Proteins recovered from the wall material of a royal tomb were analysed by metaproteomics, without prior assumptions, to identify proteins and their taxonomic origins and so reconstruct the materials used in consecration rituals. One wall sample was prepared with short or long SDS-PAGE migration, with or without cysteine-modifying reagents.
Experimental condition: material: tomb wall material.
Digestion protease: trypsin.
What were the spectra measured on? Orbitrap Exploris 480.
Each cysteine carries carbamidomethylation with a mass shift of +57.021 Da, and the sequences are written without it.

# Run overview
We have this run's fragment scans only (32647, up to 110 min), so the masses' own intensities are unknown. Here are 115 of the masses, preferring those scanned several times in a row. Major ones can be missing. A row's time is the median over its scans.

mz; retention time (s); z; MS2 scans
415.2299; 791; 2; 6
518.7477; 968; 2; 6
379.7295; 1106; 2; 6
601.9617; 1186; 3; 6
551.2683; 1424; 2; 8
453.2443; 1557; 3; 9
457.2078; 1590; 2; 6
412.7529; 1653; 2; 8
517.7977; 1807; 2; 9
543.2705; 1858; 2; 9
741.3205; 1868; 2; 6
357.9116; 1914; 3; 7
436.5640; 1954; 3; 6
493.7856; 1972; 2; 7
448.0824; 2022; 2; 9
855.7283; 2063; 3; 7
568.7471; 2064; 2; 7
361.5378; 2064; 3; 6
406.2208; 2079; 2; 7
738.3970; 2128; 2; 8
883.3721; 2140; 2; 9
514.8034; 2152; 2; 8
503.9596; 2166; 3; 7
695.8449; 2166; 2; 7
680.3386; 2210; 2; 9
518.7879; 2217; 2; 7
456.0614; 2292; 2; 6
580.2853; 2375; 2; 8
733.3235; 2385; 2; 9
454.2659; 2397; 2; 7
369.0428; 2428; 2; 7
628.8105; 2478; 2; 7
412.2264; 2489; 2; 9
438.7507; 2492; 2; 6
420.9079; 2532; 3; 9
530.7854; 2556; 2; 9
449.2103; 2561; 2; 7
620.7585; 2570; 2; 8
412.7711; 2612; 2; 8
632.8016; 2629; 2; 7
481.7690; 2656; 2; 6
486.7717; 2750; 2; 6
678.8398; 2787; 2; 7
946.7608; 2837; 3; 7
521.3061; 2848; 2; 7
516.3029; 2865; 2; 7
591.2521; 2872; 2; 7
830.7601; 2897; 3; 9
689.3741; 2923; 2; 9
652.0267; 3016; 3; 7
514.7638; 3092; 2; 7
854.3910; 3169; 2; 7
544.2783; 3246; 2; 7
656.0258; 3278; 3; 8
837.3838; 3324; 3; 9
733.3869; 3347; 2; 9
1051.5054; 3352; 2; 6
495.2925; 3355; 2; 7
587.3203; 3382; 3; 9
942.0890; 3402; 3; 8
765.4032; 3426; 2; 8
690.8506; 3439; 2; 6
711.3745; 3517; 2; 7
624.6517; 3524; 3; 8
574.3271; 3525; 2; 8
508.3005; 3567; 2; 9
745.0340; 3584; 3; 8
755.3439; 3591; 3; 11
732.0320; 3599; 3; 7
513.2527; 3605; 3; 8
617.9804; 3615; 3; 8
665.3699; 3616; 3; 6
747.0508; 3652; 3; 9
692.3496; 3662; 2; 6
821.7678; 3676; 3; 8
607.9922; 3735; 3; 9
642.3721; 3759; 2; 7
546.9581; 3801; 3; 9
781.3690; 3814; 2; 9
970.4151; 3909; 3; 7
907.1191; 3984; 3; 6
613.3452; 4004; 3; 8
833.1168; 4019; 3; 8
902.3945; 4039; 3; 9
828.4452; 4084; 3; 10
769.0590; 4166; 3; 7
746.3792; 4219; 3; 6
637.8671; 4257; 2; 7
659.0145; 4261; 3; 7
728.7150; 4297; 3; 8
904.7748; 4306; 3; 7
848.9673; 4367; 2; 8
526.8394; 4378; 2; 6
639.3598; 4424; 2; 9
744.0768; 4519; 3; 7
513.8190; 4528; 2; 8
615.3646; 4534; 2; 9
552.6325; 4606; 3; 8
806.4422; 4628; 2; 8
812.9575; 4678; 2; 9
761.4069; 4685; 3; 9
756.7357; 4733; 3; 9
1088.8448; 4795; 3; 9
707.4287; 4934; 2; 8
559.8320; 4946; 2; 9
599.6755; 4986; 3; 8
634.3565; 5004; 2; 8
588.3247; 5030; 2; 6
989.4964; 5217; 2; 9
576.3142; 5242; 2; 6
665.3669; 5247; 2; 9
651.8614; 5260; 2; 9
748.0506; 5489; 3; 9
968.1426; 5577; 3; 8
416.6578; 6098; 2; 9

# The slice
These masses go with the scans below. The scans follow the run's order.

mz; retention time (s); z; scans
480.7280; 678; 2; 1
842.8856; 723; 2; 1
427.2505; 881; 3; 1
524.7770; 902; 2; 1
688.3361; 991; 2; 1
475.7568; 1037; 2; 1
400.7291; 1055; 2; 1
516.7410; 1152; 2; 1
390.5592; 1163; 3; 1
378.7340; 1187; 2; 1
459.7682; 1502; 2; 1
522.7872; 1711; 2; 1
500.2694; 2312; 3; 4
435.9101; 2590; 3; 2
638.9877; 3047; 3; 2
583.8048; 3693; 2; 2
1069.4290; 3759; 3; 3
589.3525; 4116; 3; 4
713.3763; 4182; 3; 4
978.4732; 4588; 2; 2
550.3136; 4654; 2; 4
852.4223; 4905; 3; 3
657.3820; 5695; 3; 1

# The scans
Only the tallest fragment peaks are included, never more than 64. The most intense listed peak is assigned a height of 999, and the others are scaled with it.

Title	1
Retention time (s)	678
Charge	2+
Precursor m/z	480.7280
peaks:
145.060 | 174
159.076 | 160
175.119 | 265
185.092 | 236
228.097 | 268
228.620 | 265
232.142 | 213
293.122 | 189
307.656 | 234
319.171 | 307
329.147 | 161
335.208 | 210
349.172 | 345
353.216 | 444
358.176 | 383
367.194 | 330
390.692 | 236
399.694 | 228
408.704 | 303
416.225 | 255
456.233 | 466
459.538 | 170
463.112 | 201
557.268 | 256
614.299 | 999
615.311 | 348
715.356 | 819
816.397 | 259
Interpreted peaks: [(614.30, "y6"), (715.36, "y7"), (456.23, "y4"), (358.18, "y7++"), (349.17, "y7-H2O++"), (319.17, "y3"), (408.70, "y8++"), (228.10, "b3-H2O"), (175.12, "y1"), (816.40, "y8"), (557.27, "y5"), (307.66, "y6++"), (399.69, "y8-H2O++"), (232.14, "y2"), (145.06, "b2"), (329.15, "b4-H2O"), (159.08, "internal-TG")]
Likeliest peptide: GSTTGTHSGR [firm]

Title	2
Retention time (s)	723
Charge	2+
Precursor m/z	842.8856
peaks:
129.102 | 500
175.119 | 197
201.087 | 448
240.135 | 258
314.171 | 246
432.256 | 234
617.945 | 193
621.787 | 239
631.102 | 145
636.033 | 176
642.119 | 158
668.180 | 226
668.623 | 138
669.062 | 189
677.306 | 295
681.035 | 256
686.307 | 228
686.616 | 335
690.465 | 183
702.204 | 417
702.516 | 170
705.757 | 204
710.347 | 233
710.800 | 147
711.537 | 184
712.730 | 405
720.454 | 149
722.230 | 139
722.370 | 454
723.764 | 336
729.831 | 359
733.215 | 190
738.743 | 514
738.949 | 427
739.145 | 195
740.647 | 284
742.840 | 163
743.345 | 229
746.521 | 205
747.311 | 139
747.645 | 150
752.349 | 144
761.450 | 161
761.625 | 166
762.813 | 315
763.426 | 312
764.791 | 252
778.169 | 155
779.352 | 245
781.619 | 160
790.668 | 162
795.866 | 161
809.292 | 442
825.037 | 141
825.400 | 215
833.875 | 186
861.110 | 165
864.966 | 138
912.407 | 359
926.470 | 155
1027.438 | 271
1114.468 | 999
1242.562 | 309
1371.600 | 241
Interpreted peaks: [(1114.47, "y9"), (129.10, "y1-H2O"), (201.09, "b2"), (912.41, "y7"), (1242.56, "y10"), (677.31, "y11-H2O++"), (1027.44, "y8"), (314.17, "b3"), (1371.60, "y11"), (621.79, "y10++"), (432.26, "y3"), (710.35, "y5"), (743.35, "y12++ isotope"), (686.31, "y11++"), (833.88, "p-H2O++"), (742.84, "y12++")]
Likeliest peptide: AEIEKSDSDYDREK [firm]

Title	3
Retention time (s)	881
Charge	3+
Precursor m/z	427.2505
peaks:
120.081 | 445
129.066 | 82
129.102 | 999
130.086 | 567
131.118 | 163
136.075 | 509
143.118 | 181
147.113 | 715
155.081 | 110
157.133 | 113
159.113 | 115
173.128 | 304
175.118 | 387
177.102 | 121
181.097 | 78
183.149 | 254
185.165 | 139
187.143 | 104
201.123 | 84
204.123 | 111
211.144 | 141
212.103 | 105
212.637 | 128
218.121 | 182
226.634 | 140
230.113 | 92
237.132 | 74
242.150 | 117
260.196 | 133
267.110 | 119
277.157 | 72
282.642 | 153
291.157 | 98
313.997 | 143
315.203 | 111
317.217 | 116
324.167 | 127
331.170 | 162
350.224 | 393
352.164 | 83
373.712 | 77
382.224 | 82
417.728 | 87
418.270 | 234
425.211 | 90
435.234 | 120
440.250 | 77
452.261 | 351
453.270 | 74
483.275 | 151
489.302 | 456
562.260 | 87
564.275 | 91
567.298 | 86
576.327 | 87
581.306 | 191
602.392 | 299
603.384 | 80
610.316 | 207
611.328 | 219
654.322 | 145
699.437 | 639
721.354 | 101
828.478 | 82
Interpreted peaks: [(129.10, "y1-H2O"), (147.11, "y1"), (699.44, "y7"), (130.09, "y1-NH3"), (489.30, "y5"), (350.22, "y7++"), (452.26, "b4"), (602.39, "y6"), (183.15, "internal-PL-CO"), (418.27, "y4"), (581.31, "b5"), (218.12, "b4-NH3++"), (331.17, "b6-NH3++"), (282.64, "b5-NH3++"), (483.28, "y9++"), (211.14, "internal-PL"), (226.63, "b4++"), (260.20, "y2"), (324.17, "internal-SVH"), (435.23, "b4-NH3"), (267.11, "internal-HE"), (317.22, "y3"), (159.11, "y3++"), (315.20, "b3"), (212.10, "internal-ATG-H2O"), (291.16, "b5++"), (230.11, "internal-ATG"), (564.28, "b5-NH3"), (576.33, "y11++"), (201.12, "y4-NH3++"), (828.48, "y8"), (440.25, "internal-PLATG"), (237.13, "internal-VH")]
Likeliest peptide: KSVHEPLATGIK [firm]

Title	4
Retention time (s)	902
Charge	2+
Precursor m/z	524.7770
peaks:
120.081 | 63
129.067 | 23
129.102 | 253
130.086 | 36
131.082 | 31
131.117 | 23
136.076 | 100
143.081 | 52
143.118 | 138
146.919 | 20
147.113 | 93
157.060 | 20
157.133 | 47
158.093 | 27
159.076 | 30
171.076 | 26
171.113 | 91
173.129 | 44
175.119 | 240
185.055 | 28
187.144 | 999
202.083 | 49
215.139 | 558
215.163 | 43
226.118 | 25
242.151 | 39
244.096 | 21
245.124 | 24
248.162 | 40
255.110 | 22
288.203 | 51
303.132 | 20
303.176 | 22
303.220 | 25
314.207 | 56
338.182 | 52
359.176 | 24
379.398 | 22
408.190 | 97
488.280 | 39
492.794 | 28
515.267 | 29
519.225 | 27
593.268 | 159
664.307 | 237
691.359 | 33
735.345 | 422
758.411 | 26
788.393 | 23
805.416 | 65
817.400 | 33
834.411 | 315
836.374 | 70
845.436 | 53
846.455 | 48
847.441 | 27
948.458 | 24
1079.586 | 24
Interpreted peaks: [(187.14, "a2"), (215.14, "b2"), (735.35, "y7"), (834.41, "y8"), (129.10, "y1-H2O"), (664.31, "y6"), (593.27, "y5"), (143.12, "internal-VA-CO"), (408.19, "y3"), (147.11, "y1"), (171.11, "internal-VA"), (314.21, "b3"), (143.08, "internal-AA"), (248.16, "y2"), (242.15, "internal-VAA"), (130.09, "y1-NH3"), (519.23, "y4-NH3"), (129.07, "internal-AG")]
Likeliest peptide: TLVAAGQCTK [firm]

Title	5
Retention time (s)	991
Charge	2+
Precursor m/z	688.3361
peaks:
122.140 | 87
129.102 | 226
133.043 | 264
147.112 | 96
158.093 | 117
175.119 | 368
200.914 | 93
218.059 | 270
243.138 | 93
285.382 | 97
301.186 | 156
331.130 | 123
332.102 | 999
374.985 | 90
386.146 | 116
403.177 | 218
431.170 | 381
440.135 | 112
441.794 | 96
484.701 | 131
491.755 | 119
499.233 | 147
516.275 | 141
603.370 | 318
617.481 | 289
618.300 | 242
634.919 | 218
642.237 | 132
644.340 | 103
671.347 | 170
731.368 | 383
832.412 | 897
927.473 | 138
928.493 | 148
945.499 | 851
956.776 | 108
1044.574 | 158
Interpreted peaks: [(332.10, "b3"), (945.50, "y8"), (431.17, "b4"), (175.12, "y1"), (218.06, "b2"), (133.04, "imm(C(cam))"), (403.18, "a4"), (1044.57, "y9"), (158.09, "y1-NH3")]
Likeliest peptide: GCNVTANWRAAR [fair]

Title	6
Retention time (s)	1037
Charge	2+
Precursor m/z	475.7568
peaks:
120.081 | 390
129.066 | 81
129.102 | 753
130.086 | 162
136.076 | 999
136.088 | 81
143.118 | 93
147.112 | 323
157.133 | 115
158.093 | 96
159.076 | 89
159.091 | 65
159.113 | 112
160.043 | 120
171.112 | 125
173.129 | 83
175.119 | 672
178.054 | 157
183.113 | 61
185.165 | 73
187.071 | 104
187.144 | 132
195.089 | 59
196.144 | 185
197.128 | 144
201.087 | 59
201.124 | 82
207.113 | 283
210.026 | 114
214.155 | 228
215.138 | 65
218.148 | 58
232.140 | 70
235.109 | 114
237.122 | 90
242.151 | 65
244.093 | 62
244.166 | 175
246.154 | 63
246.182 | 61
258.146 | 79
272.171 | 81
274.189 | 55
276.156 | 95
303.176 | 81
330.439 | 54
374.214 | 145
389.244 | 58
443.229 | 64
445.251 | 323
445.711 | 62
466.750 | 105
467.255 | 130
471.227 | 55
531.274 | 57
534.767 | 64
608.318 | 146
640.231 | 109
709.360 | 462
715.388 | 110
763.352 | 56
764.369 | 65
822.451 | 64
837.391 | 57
Interpreted peaks: [(136.08, "imm(Y)"), (175.12, "y1"), (709.36, "y7"), (445.25, "y5"), (214.16, "a2"), (608.32, "y6"), (374.21, "y4"), (466.75, "p-H2O++"), (158.09, "y1-NH3"), (303.18, "y3"), (232.14, "y2"), (242.15, "b2"), (822.45, "y8")]
Likeliest peptide: QLTYAAAGR [firm]

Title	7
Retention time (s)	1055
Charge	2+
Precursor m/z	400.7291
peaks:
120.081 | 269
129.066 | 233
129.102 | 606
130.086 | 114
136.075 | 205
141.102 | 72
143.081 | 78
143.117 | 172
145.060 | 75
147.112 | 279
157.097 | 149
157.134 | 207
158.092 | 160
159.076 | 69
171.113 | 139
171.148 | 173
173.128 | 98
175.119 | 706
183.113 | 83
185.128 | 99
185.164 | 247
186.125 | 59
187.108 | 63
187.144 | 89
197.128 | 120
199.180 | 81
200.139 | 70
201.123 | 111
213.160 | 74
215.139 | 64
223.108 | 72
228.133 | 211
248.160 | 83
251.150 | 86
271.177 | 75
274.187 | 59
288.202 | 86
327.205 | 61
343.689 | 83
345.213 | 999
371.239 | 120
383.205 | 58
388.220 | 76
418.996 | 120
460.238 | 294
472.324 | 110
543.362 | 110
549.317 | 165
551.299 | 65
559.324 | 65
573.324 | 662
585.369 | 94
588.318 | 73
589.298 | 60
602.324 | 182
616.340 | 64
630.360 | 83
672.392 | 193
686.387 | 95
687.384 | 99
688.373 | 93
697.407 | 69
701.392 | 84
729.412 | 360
Interpreted peaks: [(345.21, "y3"), (573.32, "y5"), (129.10, "y1-H2O"), (729.41, "y7"), (460.24, "y4"), (147.11, "y1"), (129.07, "b2"), (228.13, "b3"), (672.39, "y6"), (130.09, "y1-NH3"), (248.16, "y2"), (200.14, "a3"), (327.21, "y3-H2O")]
Likeliest peptide: AGVIDPTK [firm]

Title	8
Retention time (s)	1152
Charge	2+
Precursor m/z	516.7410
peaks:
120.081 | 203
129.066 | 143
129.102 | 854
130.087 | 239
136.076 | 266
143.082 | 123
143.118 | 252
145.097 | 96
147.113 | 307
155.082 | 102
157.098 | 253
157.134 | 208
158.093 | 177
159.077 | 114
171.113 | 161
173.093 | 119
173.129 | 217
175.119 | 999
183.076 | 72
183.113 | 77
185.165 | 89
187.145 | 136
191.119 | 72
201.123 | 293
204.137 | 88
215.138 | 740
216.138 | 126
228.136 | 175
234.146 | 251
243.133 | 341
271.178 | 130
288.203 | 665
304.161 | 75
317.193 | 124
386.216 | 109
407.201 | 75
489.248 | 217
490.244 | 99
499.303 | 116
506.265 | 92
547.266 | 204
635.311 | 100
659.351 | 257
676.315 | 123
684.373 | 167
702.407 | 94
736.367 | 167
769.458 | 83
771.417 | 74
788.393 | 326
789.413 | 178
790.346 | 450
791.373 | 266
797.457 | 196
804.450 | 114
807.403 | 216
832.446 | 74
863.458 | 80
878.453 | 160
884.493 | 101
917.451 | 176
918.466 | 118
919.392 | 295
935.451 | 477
Interpreted peaks: [(175.12, "y1"), (215.14, "a2"), (790.35, "y6"), (243.13, "b2"), (919.39, "y7"), (547.27, "y4"), (158.09, "y1-NH3"), (676.32, "y5"), (490.24, "y3"), (304.16, "y2")]
Likeliest peptide: LENEGWER [firm]

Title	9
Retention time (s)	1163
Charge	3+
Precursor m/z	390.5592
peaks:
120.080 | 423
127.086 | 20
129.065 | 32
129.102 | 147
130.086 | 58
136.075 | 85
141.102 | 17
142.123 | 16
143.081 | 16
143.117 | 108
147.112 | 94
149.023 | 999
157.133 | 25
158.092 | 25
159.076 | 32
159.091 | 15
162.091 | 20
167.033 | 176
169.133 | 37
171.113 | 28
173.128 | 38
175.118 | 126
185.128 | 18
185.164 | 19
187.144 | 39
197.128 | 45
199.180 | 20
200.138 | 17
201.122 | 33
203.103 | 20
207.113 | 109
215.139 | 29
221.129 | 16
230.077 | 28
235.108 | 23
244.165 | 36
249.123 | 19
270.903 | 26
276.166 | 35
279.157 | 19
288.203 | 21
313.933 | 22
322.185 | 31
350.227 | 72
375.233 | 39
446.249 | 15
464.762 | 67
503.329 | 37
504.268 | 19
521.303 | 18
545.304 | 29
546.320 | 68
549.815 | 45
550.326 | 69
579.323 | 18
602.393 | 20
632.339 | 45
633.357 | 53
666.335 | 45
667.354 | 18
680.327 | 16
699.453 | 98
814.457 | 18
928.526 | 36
Interpreted peaks: [(175.12, "y1"), (699.45, "y6"), (350.23, "y6++"), (464.76, "y8++"), (549.82, "y10++"), (375.23, "y3"), (503.33, "y4"), (928.53, "y8"), (276.17, "y2"), (129.07, "b2"), (158.09, "y1-NH3"), (602.39, "y5"), (521.30, "y9++")]
Likeliest peptide: AGINDPVKVTR [firm]

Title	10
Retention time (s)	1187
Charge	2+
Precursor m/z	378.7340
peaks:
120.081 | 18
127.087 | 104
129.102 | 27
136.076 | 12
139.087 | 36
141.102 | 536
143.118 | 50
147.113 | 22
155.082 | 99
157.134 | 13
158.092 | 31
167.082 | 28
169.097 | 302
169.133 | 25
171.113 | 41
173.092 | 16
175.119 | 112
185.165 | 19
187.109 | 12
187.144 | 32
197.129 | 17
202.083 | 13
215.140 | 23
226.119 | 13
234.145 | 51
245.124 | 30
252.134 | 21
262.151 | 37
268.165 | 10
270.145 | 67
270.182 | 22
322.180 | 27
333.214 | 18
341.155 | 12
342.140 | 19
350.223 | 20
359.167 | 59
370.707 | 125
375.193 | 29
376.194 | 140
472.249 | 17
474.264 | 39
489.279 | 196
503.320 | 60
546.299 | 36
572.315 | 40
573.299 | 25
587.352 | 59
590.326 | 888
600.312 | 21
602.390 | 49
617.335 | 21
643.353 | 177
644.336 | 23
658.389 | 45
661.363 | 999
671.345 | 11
Interpreted peaks: [(127.09, "a2"), (155.08, "b2"), (503.32, "y5"), (234.15, "y2"), (602.39, "y6"), (129.10, "y1-H2O"), (215.14, "y4-NH3++"), (147.11, "y1"), (350.22, "y7++"), (333.21, "y3")]
Likeliest peptide: GPVGLVSK [good]

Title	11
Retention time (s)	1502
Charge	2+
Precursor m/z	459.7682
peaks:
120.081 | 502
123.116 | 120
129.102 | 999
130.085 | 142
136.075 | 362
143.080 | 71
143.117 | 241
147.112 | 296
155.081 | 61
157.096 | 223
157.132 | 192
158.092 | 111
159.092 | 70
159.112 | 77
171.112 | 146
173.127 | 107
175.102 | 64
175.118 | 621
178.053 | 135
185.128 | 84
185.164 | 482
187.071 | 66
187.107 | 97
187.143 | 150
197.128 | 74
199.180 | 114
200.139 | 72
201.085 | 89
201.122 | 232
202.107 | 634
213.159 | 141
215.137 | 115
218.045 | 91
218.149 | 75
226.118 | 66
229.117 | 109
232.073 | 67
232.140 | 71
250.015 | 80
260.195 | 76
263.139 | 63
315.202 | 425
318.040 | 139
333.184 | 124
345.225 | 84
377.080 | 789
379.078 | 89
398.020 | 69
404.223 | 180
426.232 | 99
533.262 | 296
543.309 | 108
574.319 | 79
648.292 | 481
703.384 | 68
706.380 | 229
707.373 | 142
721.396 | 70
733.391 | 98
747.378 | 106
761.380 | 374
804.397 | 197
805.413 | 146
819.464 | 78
Interpreted peaks: [(129.10, "y1-H2O"), (185.16, "a2"), (315.20, "y3"), (136.08, "imm(Y)"), (147.11, "y1"), (201.12, "y2-NH3"), (706.38, "y6"), (130.09, "y1-NH3"), (213.16, "b2"), (543.31, "y5"), (426.23, "y4-H2O"), (819.46, "y7"), (218.15, "y2"), (200.14, "y2-H2O")]
Likeliest peptide: VLYVEPAK [firm]

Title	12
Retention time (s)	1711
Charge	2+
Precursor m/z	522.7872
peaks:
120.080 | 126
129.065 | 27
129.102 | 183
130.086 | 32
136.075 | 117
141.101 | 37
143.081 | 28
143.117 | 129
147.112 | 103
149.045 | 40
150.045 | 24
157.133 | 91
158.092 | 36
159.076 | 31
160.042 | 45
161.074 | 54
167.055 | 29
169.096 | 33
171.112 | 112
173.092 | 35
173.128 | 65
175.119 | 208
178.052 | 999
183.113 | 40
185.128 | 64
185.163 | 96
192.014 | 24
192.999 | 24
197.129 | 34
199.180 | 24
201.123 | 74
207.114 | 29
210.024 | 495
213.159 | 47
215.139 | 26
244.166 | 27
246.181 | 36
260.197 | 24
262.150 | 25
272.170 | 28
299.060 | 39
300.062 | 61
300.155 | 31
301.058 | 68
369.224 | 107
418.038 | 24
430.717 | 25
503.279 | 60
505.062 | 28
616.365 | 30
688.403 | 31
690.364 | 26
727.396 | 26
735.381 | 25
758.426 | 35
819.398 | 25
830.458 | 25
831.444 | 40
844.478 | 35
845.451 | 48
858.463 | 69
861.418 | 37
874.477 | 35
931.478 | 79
Interpreted peaks: [(175.12, "y1"), (143.12, "a2"), (171.11, "b2"), (931.48, "y9"), (158.09, "y1-NH3"), (874.48, "y8"), (688.40, "y6"), (262.15, "y2")]
Likeliest peptide: LGADEVVVSR [fair] or ALDELDAAVK [speculative]

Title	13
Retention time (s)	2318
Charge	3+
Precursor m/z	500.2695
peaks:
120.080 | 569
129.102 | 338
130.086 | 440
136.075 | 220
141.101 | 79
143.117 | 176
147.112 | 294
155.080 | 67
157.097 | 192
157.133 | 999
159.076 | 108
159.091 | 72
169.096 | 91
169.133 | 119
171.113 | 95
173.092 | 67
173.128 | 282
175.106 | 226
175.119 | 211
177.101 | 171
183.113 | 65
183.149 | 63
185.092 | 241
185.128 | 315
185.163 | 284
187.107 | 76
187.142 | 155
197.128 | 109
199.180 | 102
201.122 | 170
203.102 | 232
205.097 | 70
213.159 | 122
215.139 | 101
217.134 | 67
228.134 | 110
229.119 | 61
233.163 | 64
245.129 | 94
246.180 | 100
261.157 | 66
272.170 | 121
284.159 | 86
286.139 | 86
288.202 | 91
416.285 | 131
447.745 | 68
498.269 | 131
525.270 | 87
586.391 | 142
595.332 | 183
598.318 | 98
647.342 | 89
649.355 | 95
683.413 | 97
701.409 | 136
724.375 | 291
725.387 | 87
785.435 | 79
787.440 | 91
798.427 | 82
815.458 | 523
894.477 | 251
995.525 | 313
Interpreted peaks: [(120.08, "imm(F)"), (130.09, "y1-NH3"), (129.10, "y1-H2O"), (995.53, "y8"), (147.11, "y1"), (724.38, "y5"), (894.48, "y7"), (185.09, "b2-H2O"), (203.10, "b2"), (175.11, "a2"), (595.33, "y4"), (498.27, "y8++"), (598.32, "y10++"), (286.14, "b3-H2O"), (447.75, "y7++")]
Likeliest peptide: TTTTVTGIEMFR[Methyl]K [good]

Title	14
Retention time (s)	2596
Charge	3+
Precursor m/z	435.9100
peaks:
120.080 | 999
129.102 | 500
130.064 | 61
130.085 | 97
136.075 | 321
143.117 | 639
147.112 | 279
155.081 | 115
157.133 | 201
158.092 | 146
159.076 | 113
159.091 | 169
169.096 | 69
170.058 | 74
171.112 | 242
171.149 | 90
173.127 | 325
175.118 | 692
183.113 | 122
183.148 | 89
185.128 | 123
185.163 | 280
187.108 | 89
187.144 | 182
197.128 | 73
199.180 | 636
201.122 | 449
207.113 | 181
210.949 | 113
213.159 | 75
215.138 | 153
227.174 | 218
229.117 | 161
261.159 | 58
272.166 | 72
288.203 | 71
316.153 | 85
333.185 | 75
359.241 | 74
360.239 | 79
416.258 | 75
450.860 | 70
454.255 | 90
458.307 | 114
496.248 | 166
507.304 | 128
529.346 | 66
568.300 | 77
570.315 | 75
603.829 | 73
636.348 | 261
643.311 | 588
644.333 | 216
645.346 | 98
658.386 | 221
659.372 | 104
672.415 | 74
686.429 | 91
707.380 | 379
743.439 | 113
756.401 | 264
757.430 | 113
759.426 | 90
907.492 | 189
Interpreted peaks: no ion series assigned
Likeliest peptide: no reliable match

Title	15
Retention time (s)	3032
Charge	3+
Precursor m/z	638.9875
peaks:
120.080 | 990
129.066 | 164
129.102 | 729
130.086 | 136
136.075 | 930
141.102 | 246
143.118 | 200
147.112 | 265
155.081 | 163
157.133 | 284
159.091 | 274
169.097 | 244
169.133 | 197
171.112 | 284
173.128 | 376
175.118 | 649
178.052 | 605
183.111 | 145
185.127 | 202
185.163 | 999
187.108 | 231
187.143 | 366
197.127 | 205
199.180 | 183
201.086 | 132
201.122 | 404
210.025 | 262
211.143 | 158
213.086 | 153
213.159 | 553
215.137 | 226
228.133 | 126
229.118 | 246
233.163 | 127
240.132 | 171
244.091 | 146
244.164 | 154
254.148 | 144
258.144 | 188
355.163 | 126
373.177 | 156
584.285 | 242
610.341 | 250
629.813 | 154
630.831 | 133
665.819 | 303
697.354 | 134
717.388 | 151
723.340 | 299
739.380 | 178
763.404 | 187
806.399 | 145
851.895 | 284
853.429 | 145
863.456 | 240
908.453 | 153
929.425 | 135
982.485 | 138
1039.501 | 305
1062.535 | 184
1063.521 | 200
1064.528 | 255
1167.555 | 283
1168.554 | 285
Interpreted peaks: [(185.16, "a2"), (136.08, "imm(Y)"), (175.12, "y1"), (213.16, "b2"), (1039.50, "y9"), (665.82, "y12++"), (723.34, "y13++"), (1168.55, "y11 isotope"), (851.90, "y16++"), (1167.56, "y11"), (159.09, "imm(W)"), (610.34, "y5"), (584.29, "y11++"), (258.14, "internal-LGS"), (739.38, "y6"), (240.13, "internal-LGS-H2O"), (908.45, "y17++"), (982.49, "y8")]
Likeliest peptide: VLGSLDYGAGGWEHAQVR [firm]

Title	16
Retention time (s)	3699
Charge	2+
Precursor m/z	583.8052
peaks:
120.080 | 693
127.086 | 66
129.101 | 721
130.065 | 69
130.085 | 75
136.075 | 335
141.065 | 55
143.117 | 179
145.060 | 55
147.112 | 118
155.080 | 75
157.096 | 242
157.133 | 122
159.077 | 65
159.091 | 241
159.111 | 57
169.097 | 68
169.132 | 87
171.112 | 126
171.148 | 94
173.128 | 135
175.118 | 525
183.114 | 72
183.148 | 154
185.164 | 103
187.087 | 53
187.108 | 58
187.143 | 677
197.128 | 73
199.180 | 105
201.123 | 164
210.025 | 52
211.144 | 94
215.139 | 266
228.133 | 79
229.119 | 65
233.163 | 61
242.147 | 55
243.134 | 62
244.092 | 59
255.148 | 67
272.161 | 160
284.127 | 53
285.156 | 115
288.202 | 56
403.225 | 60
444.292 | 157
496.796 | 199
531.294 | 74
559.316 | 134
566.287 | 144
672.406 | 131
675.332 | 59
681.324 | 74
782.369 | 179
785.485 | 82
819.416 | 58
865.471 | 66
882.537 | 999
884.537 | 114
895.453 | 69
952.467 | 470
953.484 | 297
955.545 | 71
Interpreted peaks: [(187.14, "a2"), (175.12, "y1"), (952.47, "y8"), (136.08, "imm(Y)"), (215.14, "b2"), (782.37, "y6"), (272.16, "b3"), (566.29, "y4"), (681.32, "y5"), (197.13, "b2-H2O"), (895.45, "y7"), (403.23, "y3")]
Likeliest peptide: TLGLTDYLDR [firm]

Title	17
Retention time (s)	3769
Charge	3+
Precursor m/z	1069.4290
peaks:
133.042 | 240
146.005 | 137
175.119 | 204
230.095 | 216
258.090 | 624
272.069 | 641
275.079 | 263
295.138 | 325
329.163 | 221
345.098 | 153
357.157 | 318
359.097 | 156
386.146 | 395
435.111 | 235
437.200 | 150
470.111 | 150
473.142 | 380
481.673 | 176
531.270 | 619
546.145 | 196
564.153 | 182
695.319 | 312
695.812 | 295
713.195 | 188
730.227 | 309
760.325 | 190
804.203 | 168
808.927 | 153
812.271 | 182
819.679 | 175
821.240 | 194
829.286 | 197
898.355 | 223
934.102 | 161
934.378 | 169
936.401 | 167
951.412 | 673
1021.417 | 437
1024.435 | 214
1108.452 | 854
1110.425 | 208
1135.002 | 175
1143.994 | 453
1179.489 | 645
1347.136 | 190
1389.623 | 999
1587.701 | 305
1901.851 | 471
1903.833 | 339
Interpreted peaks: [(1389.62, "y12"), (1108.45, "y9"), (951.41, "y17++"), (1179.49, "y10"), (272.07, "b2-H2O"), (258.09, "internal-PC"), (531.27, "y4"), (1901.85, "y17"), (1143.99, "y20++"), (1021.42, "y8"), (386.15, "internal-PCQ"), (357.16, "internal-PCV"), (695.32, "y12++"), (1587.70, "y14"), (275.08, "internal-CN"), (133.04, "imm(C(cam))"), (435.11, "internal-CCN"), (230.10, "internal-PC-CO"), (175.12, "y1"), (546.15, "b4-H2O"), (821.24, "b6"), (564.15, "b4"), (1135.00, "y20-H2O++"), (934.38, "y7"), (804.20, "b6-NH3")]
Likeliest peptide: [Acetyl]-SCCNPCVPCQPCGPTPLASSCNEPCVR [good]

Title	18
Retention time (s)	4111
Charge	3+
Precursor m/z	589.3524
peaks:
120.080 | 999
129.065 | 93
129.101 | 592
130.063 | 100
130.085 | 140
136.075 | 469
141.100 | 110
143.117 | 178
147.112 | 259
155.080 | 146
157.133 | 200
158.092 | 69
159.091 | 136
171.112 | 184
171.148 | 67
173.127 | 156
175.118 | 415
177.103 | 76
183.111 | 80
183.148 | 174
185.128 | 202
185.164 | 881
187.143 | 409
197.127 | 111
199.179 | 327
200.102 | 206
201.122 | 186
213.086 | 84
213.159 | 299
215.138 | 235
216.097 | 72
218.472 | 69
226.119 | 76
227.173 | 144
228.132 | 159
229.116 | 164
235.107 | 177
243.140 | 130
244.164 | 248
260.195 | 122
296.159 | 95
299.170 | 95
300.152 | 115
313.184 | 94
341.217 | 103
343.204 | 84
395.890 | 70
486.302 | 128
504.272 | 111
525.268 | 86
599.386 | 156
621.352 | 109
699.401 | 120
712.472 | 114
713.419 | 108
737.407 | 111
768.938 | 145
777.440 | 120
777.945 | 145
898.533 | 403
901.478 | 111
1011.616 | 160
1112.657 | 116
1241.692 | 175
Interpreted peaks: [(185.16, "a2"), (129.10, "y1-H2O"), (898.53, "y8"), (213.16, "b2"), (147.11, "y1"), (244.16, "y2"), (1241.69, "y11"), (1011.62, "y9"), (599.39, "y5"), (777.95, "y14++ isotope"), (768.94, "y14-NH3++"), (130.09, "y1-NH3"), (486.30, "y4"), (777.44, "y14++"), (1112.66, "y10"), (300.15, "internal-LGE"), (712.47, "y6"), (737.41, "b7-H2O"), (621.35, "y11++"), (713.42, "y13++"), (341.22, "b3"), (299.17, "internal-VQA"), (313.18, "internal-QAI")]
Likeliest peptide: IVQAIETLGEIINKPK [firm]

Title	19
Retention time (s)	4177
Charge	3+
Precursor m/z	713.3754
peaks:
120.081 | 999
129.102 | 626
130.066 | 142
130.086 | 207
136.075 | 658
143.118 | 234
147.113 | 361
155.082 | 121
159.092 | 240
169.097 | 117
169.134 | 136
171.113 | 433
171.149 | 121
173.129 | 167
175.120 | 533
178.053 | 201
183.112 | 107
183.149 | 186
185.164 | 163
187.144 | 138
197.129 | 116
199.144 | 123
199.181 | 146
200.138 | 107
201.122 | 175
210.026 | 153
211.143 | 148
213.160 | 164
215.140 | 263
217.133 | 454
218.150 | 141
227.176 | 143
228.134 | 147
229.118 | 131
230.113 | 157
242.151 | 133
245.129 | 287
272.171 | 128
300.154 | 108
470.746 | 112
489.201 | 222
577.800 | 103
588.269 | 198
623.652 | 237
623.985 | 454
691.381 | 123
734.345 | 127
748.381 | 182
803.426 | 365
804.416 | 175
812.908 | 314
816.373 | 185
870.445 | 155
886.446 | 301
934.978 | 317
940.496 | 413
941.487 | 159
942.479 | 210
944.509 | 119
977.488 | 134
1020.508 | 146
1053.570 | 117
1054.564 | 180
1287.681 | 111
Interpreted peaks: [(120.08, "imm(F)"), (129.10, "y1-H2O"), (623.99, "y17+++ isotope"), (171.11, "b2"), (803.43, "y8"), (147.11, "y1"), (934.98, "y17++"), (812.91, "y15++"), (886.45, "y16++"), (623.65, "y17+++"), (143.12, "a2"), (489.20, "internal-PFED"), (130.09, "y1-NH3"), (588.27, "internal-PFEDV"), (201.12, "y2-NH3"), (218.15, "y2"), (1053.57, "y10"), (470.75, "y9++"), (200.14, "y2-H2O")]
Likeliest peptide: LGVPFEDVEVLHGDTQIAAK [firm]

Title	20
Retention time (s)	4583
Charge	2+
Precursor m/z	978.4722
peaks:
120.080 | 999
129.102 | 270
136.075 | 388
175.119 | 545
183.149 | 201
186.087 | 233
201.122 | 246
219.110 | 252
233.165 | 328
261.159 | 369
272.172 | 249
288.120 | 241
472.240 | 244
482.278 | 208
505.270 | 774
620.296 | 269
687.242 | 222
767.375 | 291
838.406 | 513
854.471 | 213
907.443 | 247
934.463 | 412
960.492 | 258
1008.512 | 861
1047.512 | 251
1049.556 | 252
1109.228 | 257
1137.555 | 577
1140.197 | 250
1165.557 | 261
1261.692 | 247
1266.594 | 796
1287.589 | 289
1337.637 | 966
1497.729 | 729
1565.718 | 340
Interpreted peaks: [(120.08, "imm(F)"), (1337.64, "y13"), (1008.51, "y10"), (1266.59, "y12"), (505.27, "y5"), (1137.56, "y11"), (175.12, "y1"), (838.41, "y8"), (934.46, "y9-NH3"), (1565.72, "y15"), (767.38, "y7"), (620.30, "y6"), (219.11, "b2"), (288.12, "internal-TAD")]
Likeliest peptide: AFTADLAEEGLAFDGSSVR [firm]

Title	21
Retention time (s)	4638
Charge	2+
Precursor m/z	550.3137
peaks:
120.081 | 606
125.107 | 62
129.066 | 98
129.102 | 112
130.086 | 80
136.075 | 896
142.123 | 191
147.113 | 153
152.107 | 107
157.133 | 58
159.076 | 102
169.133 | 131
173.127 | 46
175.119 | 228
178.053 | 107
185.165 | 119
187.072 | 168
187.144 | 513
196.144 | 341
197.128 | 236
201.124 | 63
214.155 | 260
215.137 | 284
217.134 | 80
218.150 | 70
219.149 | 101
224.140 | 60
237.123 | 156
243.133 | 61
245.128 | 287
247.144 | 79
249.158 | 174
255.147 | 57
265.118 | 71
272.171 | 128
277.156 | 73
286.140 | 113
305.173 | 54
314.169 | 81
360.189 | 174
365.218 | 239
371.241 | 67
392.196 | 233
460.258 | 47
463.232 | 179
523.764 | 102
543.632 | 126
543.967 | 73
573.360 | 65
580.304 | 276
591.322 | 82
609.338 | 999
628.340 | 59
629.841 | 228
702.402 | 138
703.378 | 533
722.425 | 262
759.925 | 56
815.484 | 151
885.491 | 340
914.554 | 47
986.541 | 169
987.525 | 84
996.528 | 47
Interpreted peaks: [(609.34, "y5"), (136.08, "imm(Y)"), (120.08, "imm(F)"), (187.14, "a2"), (885.49, "y7"), (245.13, "internal-PF"), (215.14, "b2"), (722.43, "y6"), (365.22, "y3"), (197.13, "b2-H2O"), (392.20, "internal-PFF"), (463.23, "internal-PFFA"), (249.16, "internal-YL-CO"), (360.19, "b3-H2O"), (986.54, "y8"), (237.12, "internal-TY-CO"), (147.11, "y1"), (129.10, "y1-H2O"), (217.13, "internal-PF-CO"), (130.09, "y1-NH3"), (277.16, "internal-YL"), (265.12, "internal-TY"), (218.15, "y2"), (201.12, "y2-NH3"), (305.17, "y5++")]
Likeliest peptide: LTYLPFFAK [firm]

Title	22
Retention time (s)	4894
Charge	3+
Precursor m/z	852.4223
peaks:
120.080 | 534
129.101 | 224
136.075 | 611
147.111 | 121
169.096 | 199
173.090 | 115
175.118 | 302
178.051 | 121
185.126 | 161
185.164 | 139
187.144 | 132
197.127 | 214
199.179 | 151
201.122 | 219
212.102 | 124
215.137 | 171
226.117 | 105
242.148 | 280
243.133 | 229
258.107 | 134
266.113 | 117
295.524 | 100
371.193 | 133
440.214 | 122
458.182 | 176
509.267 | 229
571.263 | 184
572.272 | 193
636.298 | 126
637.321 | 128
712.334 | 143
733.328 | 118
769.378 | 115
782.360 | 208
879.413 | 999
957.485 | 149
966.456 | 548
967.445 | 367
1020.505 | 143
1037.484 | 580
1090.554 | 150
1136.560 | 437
Interpreted peaks: [(879.41, "y9"), (136.08, "imm(Y)"), (1037.48, "y11"), (966.46, "y10"), (120.08, "imm(F)"), (1136.56, "y12"), (242.15, "b3"), (509.27, "y5"), (243.13, "internal-LE"), (129.10, "y1-H2O"), (197.13, "internal-TI-H2O"), (782.36, "y8"), (169.10, "internal-PA"), (571.26, "b6"), (458.18, "internal-PASDS"), (215.14, "internal-TI"), (185.13, "internal-AL"), (258.11, "internal-EAG"), (371.19, "b4"), (187.14, "internal-TI-CO"), (440.21, "y9++"), (147.11, "y1")]
Likeliest peptide: GALEEAGALEYTTIVASPASDSAGFK [good]

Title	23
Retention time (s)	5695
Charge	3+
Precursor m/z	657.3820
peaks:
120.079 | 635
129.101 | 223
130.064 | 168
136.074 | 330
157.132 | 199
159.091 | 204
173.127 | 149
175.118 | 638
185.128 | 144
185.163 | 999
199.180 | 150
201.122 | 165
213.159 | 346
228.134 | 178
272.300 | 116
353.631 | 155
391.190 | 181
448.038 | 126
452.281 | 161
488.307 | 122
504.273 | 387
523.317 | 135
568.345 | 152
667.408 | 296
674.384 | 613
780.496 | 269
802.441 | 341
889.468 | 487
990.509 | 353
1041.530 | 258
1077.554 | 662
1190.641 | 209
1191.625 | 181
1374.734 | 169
Interpreted peaks: [(185.16, "a2"), (1077.55, "y10"), (175.12, "y1"), (674.38, "y6"), (889.47, "y8"), (504.27, "y4"), (990.51, "y9"), (213.16, "b2"), (802.44, "y7"), (667.41, "b8"), (780.50, "b9"), (1190.64, "y11"), (157.13, "internal-AI-CO"), (391.19, "y3"), (228.13, "internal-LGG"), (1374.73, "y13"), (201.12, "internal-IS"), (173.13, "internal-IS-CO"), (185.13, "internal-AI")]
Likeliest peptide: VLGGLGVAIISTSQGLLTDR [firm]

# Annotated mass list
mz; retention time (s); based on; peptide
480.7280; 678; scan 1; GSTTGTHSGR
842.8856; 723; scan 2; AEIEKSDSDYDREK
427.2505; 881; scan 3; KSVHEPLATGIK
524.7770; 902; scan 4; TLVAAGQCTK
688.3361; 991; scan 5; GCNVTANWRAAR (uncertain)
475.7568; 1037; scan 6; QLTYAAAGR
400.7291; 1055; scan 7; AGVIDPTK
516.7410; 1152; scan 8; LENEGWER
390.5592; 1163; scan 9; AGINDPVKVTR
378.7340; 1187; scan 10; GPVGLVSK
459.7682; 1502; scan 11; VLYVEPAK
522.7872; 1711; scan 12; LGADEVVVSR (uncertain)
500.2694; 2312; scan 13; TTTTVTGIEMFR[Methyl]K
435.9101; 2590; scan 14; unknown
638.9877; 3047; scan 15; VLGSLDYGAGGWEHAQVR
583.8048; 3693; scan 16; TLGLTDYLDR
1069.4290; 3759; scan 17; [Acetyl]-SCCNPCVPCQPCGPTPLASSCNEPCVR
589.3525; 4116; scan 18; IVQAIETLGEIINKPK
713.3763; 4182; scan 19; LGVPFEDVEVLHGDTQIAAK
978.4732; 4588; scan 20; AFTADLAEEGLAFDGSSVR
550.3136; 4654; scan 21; LTYLPFFAK
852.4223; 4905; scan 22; GALEEAGALEYTTIVASPASDSAGFK
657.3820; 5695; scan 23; VLGGLGVAIISTSQGLLTDR